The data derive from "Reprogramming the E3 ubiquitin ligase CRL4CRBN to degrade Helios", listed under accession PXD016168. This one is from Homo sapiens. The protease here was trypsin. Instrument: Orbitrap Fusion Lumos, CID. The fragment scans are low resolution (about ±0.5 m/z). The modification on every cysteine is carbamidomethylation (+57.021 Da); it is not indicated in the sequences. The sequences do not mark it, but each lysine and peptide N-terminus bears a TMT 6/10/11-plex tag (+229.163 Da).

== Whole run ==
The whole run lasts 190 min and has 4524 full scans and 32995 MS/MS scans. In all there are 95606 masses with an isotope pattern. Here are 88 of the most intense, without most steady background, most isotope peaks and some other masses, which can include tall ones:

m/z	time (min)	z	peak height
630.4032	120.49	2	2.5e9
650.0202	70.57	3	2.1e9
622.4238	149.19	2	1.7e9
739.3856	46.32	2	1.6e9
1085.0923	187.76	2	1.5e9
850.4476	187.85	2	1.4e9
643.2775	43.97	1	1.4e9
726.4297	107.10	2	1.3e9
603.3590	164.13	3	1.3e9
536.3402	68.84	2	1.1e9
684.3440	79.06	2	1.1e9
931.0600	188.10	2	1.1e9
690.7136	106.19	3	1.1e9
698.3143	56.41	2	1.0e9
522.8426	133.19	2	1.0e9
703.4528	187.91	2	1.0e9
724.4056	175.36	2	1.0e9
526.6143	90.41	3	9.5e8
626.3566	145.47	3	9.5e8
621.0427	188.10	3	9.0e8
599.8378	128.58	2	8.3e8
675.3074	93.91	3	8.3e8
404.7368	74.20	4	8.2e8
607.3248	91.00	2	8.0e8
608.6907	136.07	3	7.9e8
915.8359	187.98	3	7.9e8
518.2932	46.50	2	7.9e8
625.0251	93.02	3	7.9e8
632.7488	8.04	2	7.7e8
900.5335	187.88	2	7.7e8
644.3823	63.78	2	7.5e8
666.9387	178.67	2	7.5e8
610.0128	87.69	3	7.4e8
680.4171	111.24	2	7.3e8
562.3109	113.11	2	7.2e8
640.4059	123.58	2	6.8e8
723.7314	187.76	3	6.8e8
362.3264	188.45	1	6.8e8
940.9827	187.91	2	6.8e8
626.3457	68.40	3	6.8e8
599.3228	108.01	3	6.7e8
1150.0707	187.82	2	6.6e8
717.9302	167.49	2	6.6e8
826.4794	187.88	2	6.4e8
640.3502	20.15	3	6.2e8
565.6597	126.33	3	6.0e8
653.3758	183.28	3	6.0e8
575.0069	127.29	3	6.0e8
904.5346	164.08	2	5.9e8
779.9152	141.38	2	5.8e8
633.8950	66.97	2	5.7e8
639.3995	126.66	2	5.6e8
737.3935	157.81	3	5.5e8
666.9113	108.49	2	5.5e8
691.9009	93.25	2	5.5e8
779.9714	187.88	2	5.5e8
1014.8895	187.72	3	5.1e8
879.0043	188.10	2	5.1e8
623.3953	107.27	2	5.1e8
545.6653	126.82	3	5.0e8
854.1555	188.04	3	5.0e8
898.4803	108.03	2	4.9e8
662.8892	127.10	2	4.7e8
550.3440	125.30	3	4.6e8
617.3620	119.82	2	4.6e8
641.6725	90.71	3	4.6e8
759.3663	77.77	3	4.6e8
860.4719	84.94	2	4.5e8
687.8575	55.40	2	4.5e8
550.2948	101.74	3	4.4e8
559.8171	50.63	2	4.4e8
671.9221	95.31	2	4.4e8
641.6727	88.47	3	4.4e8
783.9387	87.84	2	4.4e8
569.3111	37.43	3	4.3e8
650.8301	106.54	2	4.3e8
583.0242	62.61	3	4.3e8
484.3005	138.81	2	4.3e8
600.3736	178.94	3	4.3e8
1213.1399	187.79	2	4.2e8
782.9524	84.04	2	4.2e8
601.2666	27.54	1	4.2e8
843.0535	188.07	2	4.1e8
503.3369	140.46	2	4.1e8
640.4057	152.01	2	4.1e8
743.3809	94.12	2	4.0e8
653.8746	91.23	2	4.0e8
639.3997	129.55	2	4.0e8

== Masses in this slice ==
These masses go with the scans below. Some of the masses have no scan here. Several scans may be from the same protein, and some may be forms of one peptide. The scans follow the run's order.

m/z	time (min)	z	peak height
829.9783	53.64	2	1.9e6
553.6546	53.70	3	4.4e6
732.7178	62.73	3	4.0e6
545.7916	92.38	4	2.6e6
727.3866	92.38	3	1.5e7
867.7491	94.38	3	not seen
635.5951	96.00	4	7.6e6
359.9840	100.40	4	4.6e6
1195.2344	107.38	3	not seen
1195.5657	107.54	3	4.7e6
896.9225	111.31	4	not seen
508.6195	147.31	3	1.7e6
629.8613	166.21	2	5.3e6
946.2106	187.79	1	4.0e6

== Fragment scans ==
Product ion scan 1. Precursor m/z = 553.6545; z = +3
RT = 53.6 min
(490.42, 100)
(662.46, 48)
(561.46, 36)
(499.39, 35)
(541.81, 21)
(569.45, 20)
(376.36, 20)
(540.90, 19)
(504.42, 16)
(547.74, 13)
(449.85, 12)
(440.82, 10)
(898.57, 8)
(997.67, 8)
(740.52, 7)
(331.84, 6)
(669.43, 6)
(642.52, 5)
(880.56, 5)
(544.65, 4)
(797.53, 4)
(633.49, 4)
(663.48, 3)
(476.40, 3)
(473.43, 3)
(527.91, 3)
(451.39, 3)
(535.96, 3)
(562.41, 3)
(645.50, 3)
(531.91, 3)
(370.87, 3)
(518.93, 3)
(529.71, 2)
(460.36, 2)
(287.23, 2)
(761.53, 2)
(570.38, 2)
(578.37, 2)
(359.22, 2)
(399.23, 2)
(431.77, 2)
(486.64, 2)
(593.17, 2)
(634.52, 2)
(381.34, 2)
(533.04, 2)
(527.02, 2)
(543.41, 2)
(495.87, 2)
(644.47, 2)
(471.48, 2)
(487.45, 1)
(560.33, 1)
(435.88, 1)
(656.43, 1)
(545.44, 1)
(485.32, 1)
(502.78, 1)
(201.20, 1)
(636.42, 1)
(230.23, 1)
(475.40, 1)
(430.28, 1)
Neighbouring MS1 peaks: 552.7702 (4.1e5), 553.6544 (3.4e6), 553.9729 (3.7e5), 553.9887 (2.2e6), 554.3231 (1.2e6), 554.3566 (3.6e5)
Plausible peptides:
1. GPGEVAGTVTGQK: 99%
Source protein: N(6)-adenosine-methyltransferase catalytic subunit METTL3 (METTL3, Q86U44)
Peaks accounted for:
y1	376.36
y2	504.42
y3	561.46
y4	662.46
y4²⁺	331.84
y5	761.53
y7²⁺	460.36
b1	287.23
b5	669.43
b6	740.52
b6²⁺	370.87
b7	797.53
b8	898.57
b8²⁺	449.85
b9	997.67
b9²⁺	499.39
b11²⁺	578.37
b12²⁺	642.52
y4-NH3	645.50
y7-H2O²⁺	451.39
b8-H2O	880.56
b8-H2O²⁺	440.82
b9-H2O²⁺	490.42
b10-H2O²⁺	540.90
b11-H2O²⁺	569.45
b12-H2O²⁺	633.49
precursor-H2O³⁺	547.74
y3+i	562.41
y4+i	663.48

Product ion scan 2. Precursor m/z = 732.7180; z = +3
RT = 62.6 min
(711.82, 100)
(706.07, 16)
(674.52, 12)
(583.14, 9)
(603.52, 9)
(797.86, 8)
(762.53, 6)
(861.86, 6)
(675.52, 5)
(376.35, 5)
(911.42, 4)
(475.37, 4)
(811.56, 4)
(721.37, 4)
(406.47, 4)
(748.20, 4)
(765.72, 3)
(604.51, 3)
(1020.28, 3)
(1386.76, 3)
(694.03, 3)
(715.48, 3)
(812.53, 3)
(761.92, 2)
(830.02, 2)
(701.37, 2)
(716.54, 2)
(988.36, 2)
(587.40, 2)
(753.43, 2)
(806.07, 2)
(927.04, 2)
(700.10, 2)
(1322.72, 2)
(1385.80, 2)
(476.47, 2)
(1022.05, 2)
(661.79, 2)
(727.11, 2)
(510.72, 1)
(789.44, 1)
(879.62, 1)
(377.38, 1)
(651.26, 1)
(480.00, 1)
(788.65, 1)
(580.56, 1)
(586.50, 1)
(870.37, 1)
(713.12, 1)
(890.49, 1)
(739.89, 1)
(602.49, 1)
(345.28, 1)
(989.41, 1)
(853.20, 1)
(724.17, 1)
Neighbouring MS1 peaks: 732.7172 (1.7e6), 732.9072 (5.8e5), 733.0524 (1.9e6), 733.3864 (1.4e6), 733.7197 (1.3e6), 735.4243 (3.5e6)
Plausible peptides:
1. DIETTTM[+15.9949]SNFHAQVK: 99%
Source protein: Lysine-specific demethylase RSBN1L (RSBN1L, Q6PCB5)
Peaks accounted for:
y1	376.35
y2	475.37
y3	603.52
y4	674.52
y5	811.56
y5²⁺	406.47
b3	587.40
b11²⁺	761.92
y1+i	377.38
y2+i	476.47
y3+i	604.51
y4+i	675.52
y5+i	812.53

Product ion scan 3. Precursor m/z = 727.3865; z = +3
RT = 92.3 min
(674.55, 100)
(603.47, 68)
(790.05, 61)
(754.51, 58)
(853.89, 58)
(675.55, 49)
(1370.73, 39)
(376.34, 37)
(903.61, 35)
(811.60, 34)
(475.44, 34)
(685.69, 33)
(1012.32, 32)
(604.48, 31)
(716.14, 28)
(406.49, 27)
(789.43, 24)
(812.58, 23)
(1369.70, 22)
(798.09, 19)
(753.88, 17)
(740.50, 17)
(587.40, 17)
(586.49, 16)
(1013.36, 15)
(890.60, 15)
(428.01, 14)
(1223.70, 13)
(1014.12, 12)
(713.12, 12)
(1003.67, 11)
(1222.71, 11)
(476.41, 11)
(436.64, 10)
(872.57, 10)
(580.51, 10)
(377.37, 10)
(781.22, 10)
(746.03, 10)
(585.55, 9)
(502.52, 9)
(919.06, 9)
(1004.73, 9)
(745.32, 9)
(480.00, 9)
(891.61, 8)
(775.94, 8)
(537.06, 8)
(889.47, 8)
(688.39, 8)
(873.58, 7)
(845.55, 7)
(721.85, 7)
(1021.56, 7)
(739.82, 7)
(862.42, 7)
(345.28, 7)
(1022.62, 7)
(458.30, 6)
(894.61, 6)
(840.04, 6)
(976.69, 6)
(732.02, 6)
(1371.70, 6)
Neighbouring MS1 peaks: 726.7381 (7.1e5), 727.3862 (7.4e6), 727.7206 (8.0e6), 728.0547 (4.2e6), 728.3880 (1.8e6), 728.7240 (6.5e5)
Relative to scan 2, this peptide measures about 15.99 Da lighter. Recurring here: scan 2's b3, y1, y2, y3, y4, y5 and y5²⁺. Moved by the same mass, divided by the ion's charge: scan 2's b11²⁺ to 753.88.
Plausible peptides:
1. DIETTTMSNFHAQVK: 99%
Source protein: Lysine-specific demethylase RSBN1L (RSBN1L, Q6PCB5)
Peaks accounted for:
y1	376.34
y2	475.44
y3	603.47
y4	674.55
y5	811.60
y5²⁺	406.49
y6²⁺	480.00
y7²⁺	537.06
y8²⁺	580.51
b1	345.28
b3	587.40
b4	688.39
b6	890.60
b7	1021.56
b9	1222.71
b10	1369.70
b10²⁺	685.69
b11²⁺	753.88
b13²⁺	853.89
y3-H2O	585.55
y3-NH3	586.49
b6-H2O	872.57
b7-H2O²⁺	502.52
b5 or b12²⁺	789.43
y1+i	377.37
y2+i	476.41
y3+i	604.48
y4+i	675.55
y5+i	812.58
b6-H2O+i	873.58
b6+i	891.61

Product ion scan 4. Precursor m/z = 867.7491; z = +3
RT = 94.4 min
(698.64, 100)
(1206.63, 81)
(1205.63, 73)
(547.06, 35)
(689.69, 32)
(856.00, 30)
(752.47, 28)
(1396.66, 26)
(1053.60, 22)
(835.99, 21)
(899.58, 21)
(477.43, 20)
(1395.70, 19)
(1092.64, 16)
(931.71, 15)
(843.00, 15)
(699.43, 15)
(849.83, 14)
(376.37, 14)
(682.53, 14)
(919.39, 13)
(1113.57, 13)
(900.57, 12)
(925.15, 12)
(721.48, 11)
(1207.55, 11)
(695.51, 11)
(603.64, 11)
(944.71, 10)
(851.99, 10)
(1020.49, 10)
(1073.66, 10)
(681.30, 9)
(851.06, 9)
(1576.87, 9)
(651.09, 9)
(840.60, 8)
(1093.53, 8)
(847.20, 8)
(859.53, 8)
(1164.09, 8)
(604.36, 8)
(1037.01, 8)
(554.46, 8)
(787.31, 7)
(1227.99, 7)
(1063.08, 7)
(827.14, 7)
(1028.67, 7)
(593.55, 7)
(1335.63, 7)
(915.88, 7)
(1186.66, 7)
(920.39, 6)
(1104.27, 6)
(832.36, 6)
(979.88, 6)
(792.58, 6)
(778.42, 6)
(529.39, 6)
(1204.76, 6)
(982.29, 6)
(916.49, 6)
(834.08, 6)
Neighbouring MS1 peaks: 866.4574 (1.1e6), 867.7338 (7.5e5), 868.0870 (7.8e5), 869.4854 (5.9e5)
Plausible peptides: unknown

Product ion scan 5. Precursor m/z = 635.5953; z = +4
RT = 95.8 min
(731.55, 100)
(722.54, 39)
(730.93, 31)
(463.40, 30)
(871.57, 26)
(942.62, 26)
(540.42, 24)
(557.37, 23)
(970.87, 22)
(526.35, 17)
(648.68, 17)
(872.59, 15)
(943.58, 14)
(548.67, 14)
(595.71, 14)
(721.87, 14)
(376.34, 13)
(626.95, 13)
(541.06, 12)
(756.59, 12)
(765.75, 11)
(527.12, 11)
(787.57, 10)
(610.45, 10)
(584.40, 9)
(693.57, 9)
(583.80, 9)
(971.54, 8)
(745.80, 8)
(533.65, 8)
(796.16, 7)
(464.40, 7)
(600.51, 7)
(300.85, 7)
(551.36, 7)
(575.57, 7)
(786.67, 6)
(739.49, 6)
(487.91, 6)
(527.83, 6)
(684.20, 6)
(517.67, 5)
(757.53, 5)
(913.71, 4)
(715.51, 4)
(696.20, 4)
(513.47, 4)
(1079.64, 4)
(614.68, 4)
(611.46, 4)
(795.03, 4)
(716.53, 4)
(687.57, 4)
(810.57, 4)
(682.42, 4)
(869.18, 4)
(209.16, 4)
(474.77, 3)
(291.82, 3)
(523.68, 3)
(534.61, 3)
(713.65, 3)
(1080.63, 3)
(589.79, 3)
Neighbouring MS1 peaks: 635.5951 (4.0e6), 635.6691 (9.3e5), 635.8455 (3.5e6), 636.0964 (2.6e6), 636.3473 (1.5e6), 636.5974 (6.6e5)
Plausible peptides:
1. GLLQDDAHPTLVTYADHSK: 99%
Source protein: N(6)-adenosine-methyltransferase catalytic subunit METTL3 (METTL3, Q86U44)
Peaks accounted for:
y1	376.34
y2	463.40
y3	600.51
y3²⁺	300.85
y4	715.51
y8²⁺	575.57
y10²⁺	682.42
y11²⁺	730.93
y13³⁺	557.37
y14³⁺	595.71
b3	513.47
b5	756.59
b6	871.57
b7	942.62
b8	1079.64
b8²⁺	540.42
b11²⁺	696.20
b13²⁺	796.16
b16²⁺	970.87
b5-NH3	739.49
b12²⁺ or y18-H2O³⁺	745.80
y2+i	464.40
b5+i	757.53
b6+i	872.59
b7+i	943.58
b8+i	1080.63

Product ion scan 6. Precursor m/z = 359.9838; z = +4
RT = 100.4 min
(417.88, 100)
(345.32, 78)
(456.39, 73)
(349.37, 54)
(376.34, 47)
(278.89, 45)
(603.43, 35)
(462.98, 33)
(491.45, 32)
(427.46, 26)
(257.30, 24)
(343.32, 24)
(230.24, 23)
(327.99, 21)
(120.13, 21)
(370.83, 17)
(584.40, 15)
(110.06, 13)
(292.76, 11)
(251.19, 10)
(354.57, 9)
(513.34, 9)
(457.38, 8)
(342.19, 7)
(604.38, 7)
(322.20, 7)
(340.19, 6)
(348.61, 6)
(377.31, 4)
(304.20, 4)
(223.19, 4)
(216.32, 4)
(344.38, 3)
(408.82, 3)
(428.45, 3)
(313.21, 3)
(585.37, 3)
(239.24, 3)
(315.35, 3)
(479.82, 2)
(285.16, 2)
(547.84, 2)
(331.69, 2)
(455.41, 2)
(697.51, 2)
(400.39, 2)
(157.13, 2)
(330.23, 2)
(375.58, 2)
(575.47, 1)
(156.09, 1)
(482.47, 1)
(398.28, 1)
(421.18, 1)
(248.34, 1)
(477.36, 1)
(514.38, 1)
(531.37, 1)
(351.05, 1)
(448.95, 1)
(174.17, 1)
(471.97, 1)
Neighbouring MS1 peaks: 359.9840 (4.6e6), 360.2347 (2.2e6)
Plausible peptides:
1. LLFHLAHK: 99%
Source protein: Intraflagellar transport protein 56 (IFT56, A0AVF1)
Peaks accounted for:
y1	376.34
y2	513.34
y2²⁺	257.30
y3	584.40
y3²⁺	292.76
y4	697.51
y4²⁺	349.37
y5²⁺	417.88
y5³⁺	278.89
y6²⁺	491.45
y6³⁺	327.99
y7²⁺	547.84
b1	343.32
b2	456.39
b3	603.43
b4²⁺	370.83
b5²⁺	427.46
b6²⁺	462.98
b7³⁺	354.57
a1	315.35
imm(H)	110.06
imm(F)	120.13
y1+i	377.31
b2+i	457.38
y2+i	514.38
b3+i	604.38

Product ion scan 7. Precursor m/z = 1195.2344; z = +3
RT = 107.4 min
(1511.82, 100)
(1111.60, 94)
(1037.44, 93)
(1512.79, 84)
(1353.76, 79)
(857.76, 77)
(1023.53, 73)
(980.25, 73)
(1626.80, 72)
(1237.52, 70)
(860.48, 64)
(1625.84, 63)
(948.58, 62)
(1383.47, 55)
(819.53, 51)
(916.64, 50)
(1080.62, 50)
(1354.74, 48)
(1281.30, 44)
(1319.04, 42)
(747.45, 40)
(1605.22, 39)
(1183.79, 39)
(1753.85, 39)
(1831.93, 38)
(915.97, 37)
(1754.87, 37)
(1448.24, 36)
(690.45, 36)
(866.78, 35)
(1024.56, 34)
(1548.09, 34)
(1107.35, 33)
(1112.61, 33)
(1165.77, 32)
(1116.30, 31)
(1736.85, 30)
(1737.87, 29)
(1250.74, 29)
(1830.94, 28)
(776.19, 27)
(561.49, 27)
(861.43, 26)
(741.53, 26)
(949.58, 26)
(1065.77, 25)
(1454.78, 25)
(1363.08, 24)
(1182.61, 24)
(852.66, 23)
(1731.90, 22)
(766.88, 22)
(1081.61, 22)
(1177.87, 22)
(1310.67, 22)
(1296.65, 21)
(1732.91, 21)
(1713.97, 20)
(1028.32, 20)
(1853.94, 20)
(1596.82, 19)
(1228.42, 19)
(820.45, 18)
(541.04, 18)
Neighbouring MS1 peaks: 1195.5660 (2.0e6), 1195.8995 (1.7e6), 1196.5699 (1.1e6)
Plausible peptides:
1. YCGHLYGLGSGSSYVQNGTGNAYEEEANK: 99%
Source protein: CCR4-NOT transcription complex subunit 7 (CNOT7, Q9UIV1)
Peaks accounted for:
y3	561.49
y4	690.45
y5	819.53
y6	948.58
y7	1111.60
y8	1182.61
y9	1296.65
y10	1353.76
y11	1454.78
y12	1511.82
y13	1625.84
y14	1753.85
y23²⁺	1281.30
y24²⁺	1363.08
b4	747.45
b5	860.48
b6	1023.53
b7	1080.62
b7²⁺	541.04
b9	1250.74
b12²⁺	741.53
b14	1731.90
b14²⁺	866.78
b15	1830.94
b15²⁺	915.97
b16²⁺	980.25
b17²⁺	1037.44
b18²⁺	1065.77
b19²⁺	1116.30
b22²⁺	1237.52
b23²⁺	1319.04
b24²⁺	1383.47
b27²⁺	1548.09
y14-NH3	1736.85
b14-H2O	1713.97
b17-H2O²⁺	1028.32
b22-H2O²⁺	1228.42
y5+i	820.45
b5+i	861.43
y6+i	949.58
b6+i	1024.56
b7+i	1081.61
y7+i	1112.61
y10+i	1354.74
y12+i	1512.79
y13+i	1626.80
b14+i	1732.91
y14-NH3+i	1737.87
y14+i	1754.87
b15+i	1831.93

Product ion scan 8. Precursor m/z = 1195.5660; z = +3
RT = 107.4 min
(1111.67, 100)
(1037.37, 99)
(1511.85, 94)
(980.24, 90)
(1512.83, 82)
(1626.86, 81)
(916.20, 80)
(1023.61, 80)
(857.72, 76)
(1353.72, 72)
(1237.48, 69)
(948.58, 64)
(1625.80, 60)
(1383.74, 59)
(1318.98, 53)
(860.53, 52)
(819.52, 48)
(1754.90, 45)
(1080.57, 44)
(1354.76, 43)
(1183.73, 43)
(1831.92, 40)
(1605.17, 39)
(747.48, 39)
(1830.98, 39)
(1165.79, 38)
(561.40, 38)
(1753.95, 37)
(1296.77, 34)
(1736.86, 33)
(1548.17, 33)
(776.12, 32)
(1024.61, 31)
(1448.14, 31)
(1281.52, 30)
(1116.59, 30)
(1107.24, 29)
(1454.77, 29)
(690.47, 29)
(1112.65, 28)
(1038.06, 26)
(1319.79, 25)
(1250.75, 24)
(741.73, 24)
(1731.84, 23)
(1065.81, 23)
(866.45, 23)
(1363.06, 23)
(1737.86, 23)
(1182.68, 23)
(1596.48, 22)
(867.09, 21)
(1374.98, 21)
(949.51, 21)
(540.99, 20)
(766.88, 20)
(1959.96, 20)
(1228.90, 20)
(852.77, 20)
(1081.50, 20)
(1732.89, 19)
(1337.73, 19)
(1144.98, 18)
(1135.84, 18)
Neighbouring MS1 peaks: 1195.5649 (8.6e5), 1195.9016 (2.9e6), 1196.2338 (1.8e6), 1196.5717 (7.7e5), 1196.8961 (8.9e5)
Relative to scan 7, the neutral mass is about 0.99 Da heavier. Shared peaks include that scan's y7, y8, y9, y10, y11, y12, y23²⁺ and y24²⁺.
Plausible peptides:
1. YCGHLYGLGSGSSYVQN[+0.9840]GTGNAYEEEANK: 85%
2. YCGHLYGLGSGSSYVQ[+0.9840]NGTGNAYEEEANK: 5%
Source protein: CCR4-NOT transcription complex subunit 7 (CNOT7, Q9UIV1)
Peaks accounted for (top candidate):
y3	561.40
y4	690.47
y5	819.52
y6	948.58
y7	1111.67
y8	1182.68
y9	1296.77
y10	1353.72
y11	1454.77
y12	1511.85
y13	1626.86
y14	1754.90
y23²⁺	1281.52
y24²⁺	1363.06
b4	747.48
b5	860.53
b6	1023.61
b7	1080.57
b7²⁺	540.99
b9	1250.75
b10	1337.73
b12²⁺	741.73
b14	1731.84
b14²⁺	866.45
b15	1830.98
b15²⁺	916.20
b16²⁺	980.24
b19²⁺	1116.59
b20²⁺	1144.98
b22²⁺	1237.48
b24²⁺	1383.74
b25²⁺	1448.14
b27²⁺	1548.17
b28²⁺	1605.17
b22-H2O²⁺	1228.90
b24-H2O²⁺	1374.98
b28-H2O²⁺	1596.48
y6+i	949.51
b6+i	1024.61
b7+i	1081.50
y7+i	1112.65
y10+i	1354.76
b14+i	1732.89
b15+i	1831.92

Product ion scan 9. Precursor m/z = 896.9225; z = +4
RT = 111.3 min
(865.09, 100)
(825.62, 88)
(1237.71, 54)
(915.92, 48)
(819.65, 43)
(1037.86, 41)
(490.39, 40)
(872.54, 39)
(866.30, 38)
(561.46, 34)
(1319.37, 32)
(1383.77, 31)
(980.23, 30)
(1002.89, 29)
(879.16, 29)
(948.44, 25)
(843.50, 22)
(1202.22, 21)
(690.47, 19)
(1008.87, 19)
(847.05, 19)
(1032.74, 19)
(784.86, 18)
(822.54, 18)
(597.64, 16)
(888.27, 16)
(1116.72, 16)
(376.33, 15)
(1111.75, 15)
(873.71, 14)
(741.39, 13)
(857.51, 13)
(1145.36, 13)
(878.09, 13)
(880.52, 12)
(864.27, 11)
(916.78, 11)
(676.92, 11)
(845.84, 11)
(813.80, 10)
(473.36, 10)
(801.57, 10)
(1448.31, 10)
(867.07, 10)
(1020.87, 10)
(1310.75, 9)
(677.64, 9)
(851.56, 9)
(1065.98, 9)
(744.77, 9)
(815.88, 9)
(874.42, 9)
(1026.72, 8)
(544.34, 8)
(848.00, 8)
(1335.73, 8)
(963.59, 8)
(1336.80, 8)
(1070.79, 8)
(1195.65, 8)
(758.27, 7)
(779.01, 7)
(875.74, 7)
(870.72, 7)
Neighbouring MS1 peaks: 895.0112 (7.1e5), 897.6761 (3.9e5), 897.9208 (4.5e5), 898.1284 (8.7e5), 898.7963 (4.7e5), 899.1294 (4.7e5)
Same neutral mass as scan 8, in a different charge state, but 4 min later. The peaks in common include that scan's b22²⁺, b24²⁺, b25²⁺, y3, y4, y5, y6 and y7.
Plausible peptides:
1. YCGHLYGLGSGSSYVQN[+0.9840]GTGNAYEEEANK: 95%
Source protein: CCR4-NOT transcription complex subunit 7 (CNOT7, Q9UIV1)
Peaks accounted for:
y1	376.33
y2	490.39
y3	561.46
y4	690.47
y5	819.65
y6	948.44
y7	1111.75
y10²⁺	677.64
y14²⁺	878.09
b8²⁺	597.64
b12²⁺	741.39
b13²⁺	784.86
b15²⁺	915.92
b16²⁺	980.23
b17²⁺	1037.86
b18²⁺	1065.98
b19²⁺	1116.72
b20²⁺	1145.36
b21²⁺	1202.22
b22²⁺	1237.71
b23²⁺	1319.37
b24²⁺	1383.77
b25²⁺	1448.31
y2-NH3	473.36
y3-NH3	544.34
y5-H2O	801.57
y10-H2O	1335.73
b14-H2O²⁺	857.51
y10-H2O+i	1336.80

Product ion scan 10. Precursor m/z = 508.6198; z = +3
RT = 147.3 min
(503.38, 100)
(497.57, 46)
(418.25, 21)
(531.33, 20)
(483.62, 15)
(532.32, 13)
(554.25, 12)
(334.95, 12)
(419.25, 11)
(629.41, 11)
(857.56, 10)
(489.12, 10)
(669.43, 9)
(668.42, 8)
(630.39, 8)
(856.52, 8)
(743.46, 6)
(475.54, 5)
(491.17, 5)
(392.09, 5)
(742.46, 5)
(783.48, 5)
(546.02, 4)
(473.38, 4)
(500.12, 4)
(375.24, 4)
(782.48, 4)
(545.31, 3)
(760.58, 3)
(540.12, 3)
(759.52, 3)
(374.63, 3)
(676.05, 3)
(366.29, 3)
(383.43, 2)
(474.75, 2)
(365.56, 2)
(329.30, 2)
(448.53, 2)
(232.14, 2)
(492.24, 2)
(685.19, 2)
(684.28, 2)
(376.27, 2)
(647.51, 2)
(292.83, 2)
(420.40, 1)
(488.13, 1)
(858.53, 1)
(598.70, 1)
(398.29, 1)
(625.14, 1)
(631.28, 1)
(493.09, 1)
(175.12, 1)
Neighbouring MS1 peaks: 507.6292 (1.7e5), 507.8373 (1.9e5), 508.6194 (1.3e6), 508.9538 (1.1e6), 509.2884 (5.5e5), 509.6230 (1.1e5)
Plausible peptides:
1. VWNLNHLWGR: 99%
Source protein: Coiled-coil domain-containing protein 88B (CCDC88B, A6NC98)
Peaks accounted for:
y3	418.25
y4	531.33
y5	668.42
y5²⁺	334.95
y6	782.48
b1	329.30
b3	629.41
b4	742.46
b5	856.52
b6²⁺	497.57
b7²⁺	554.25

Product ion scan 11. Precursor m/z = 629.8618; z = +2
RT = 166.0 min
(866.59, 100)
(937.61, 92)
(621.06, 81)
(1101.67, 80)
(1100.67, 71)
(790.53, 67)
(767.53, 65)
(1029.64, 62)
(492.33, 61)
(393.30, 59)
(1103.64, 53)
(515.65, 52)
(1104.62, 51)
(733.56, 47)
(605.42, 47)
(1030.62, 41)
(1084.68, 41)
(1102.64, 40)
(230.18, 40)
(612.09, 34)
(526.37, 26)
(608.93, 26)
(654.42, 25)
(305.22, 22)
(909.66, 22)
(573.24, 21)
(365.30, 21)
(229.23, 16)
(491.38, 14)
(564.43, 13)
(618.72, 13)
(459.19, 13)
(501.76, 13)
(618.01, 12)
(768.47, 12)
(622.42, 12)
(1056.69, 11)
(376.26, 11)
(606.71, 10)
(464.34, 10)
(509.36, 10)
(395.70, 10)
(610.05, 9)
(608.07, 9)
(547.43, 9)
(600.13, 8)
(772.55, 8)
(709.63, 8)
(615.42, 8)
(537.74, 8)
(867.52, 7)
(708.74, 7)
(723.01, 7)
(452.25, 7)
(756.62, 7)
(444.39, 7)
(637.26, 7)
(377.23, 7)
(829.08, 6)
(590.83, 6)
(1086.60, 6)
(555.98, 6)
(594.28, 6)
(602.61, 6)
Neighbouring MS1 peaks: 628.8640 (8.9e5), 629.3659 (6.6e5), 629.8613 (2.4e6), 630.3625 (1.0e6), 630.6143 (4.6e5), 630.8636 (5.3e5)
Plausible peptides:
1. YVLQGFFR: 99%
Source protein: Tether containing UBX domain for GLUT4 (ASPSCR1, Q9BZE9)
Peaks accounted for:
y4	526.37
y5	654.42
y6	767.53
y7	866.59
b1	393.30
b2	492.33
b3	605.42
b4	733.56
b5	790.53
b6	937.61
b7	1084.68
y2-NH3	305.22
y3-NH3	452.25
y4-NH3	509.36
b5-H2O	772.55
a1	365.30
a2	464.34
a7	1056.69
precursor-H2O²⁺	621.06
y6+i	768.47
y7+i	867.52

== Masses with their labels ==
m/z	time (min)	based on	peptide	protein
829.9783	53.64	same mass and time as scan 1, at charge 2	GPGEVAGTVTGQK	METTL3
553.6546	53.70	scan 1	GPGEVAGTVTGQK	METTL3
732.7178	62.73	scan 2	DIETTTM[+15.9949]SNFHAQVK	RSBN1L
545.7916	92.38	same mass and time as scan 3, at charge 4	DIETTTMSNFHAQVK	RSBN1L
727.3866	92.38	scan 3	DIETTTMSNFHAQVK	RSBN1L
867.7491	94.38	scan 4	unknown	-
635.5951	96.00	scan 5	GLLQDDAHPTLVTYADHSK	METTL3
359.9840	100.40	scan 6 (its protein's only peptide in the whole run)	LLFHLAHK	IFT56 (rests on one peptide)
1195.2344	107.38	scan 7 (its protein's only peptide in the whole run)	YCGHLYGLGSGSSYVQNGTGNAYEEEANK	CNOT7 (rests on one peptide)
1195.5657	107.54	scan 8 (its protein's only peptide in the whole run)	YCGHLYGLGSGSSYVQN[+0.9840]GTGNAYEEEANK	CNOT7 (rests on one peptide)
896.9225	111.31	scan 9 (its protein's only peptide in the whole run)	YCGHLYGLGSGSSYVQN[+0.9840]GTGNAYEEEANK	CNOT7 (rests on one peptide)
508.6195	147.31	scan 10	VWNLNHLWGR	CCDC88B
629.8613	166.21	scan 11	YVLQGFFR	ASPSCR1
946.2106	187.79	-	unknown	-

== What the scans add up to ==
- Scans 1 and 5: 2 peptides of N(6)-adenosine-methyltransferase catalytic subunit METTL3 (METTL3, Q86U44). These scans cover residues 134-152 and 165-177 of its 580 residues.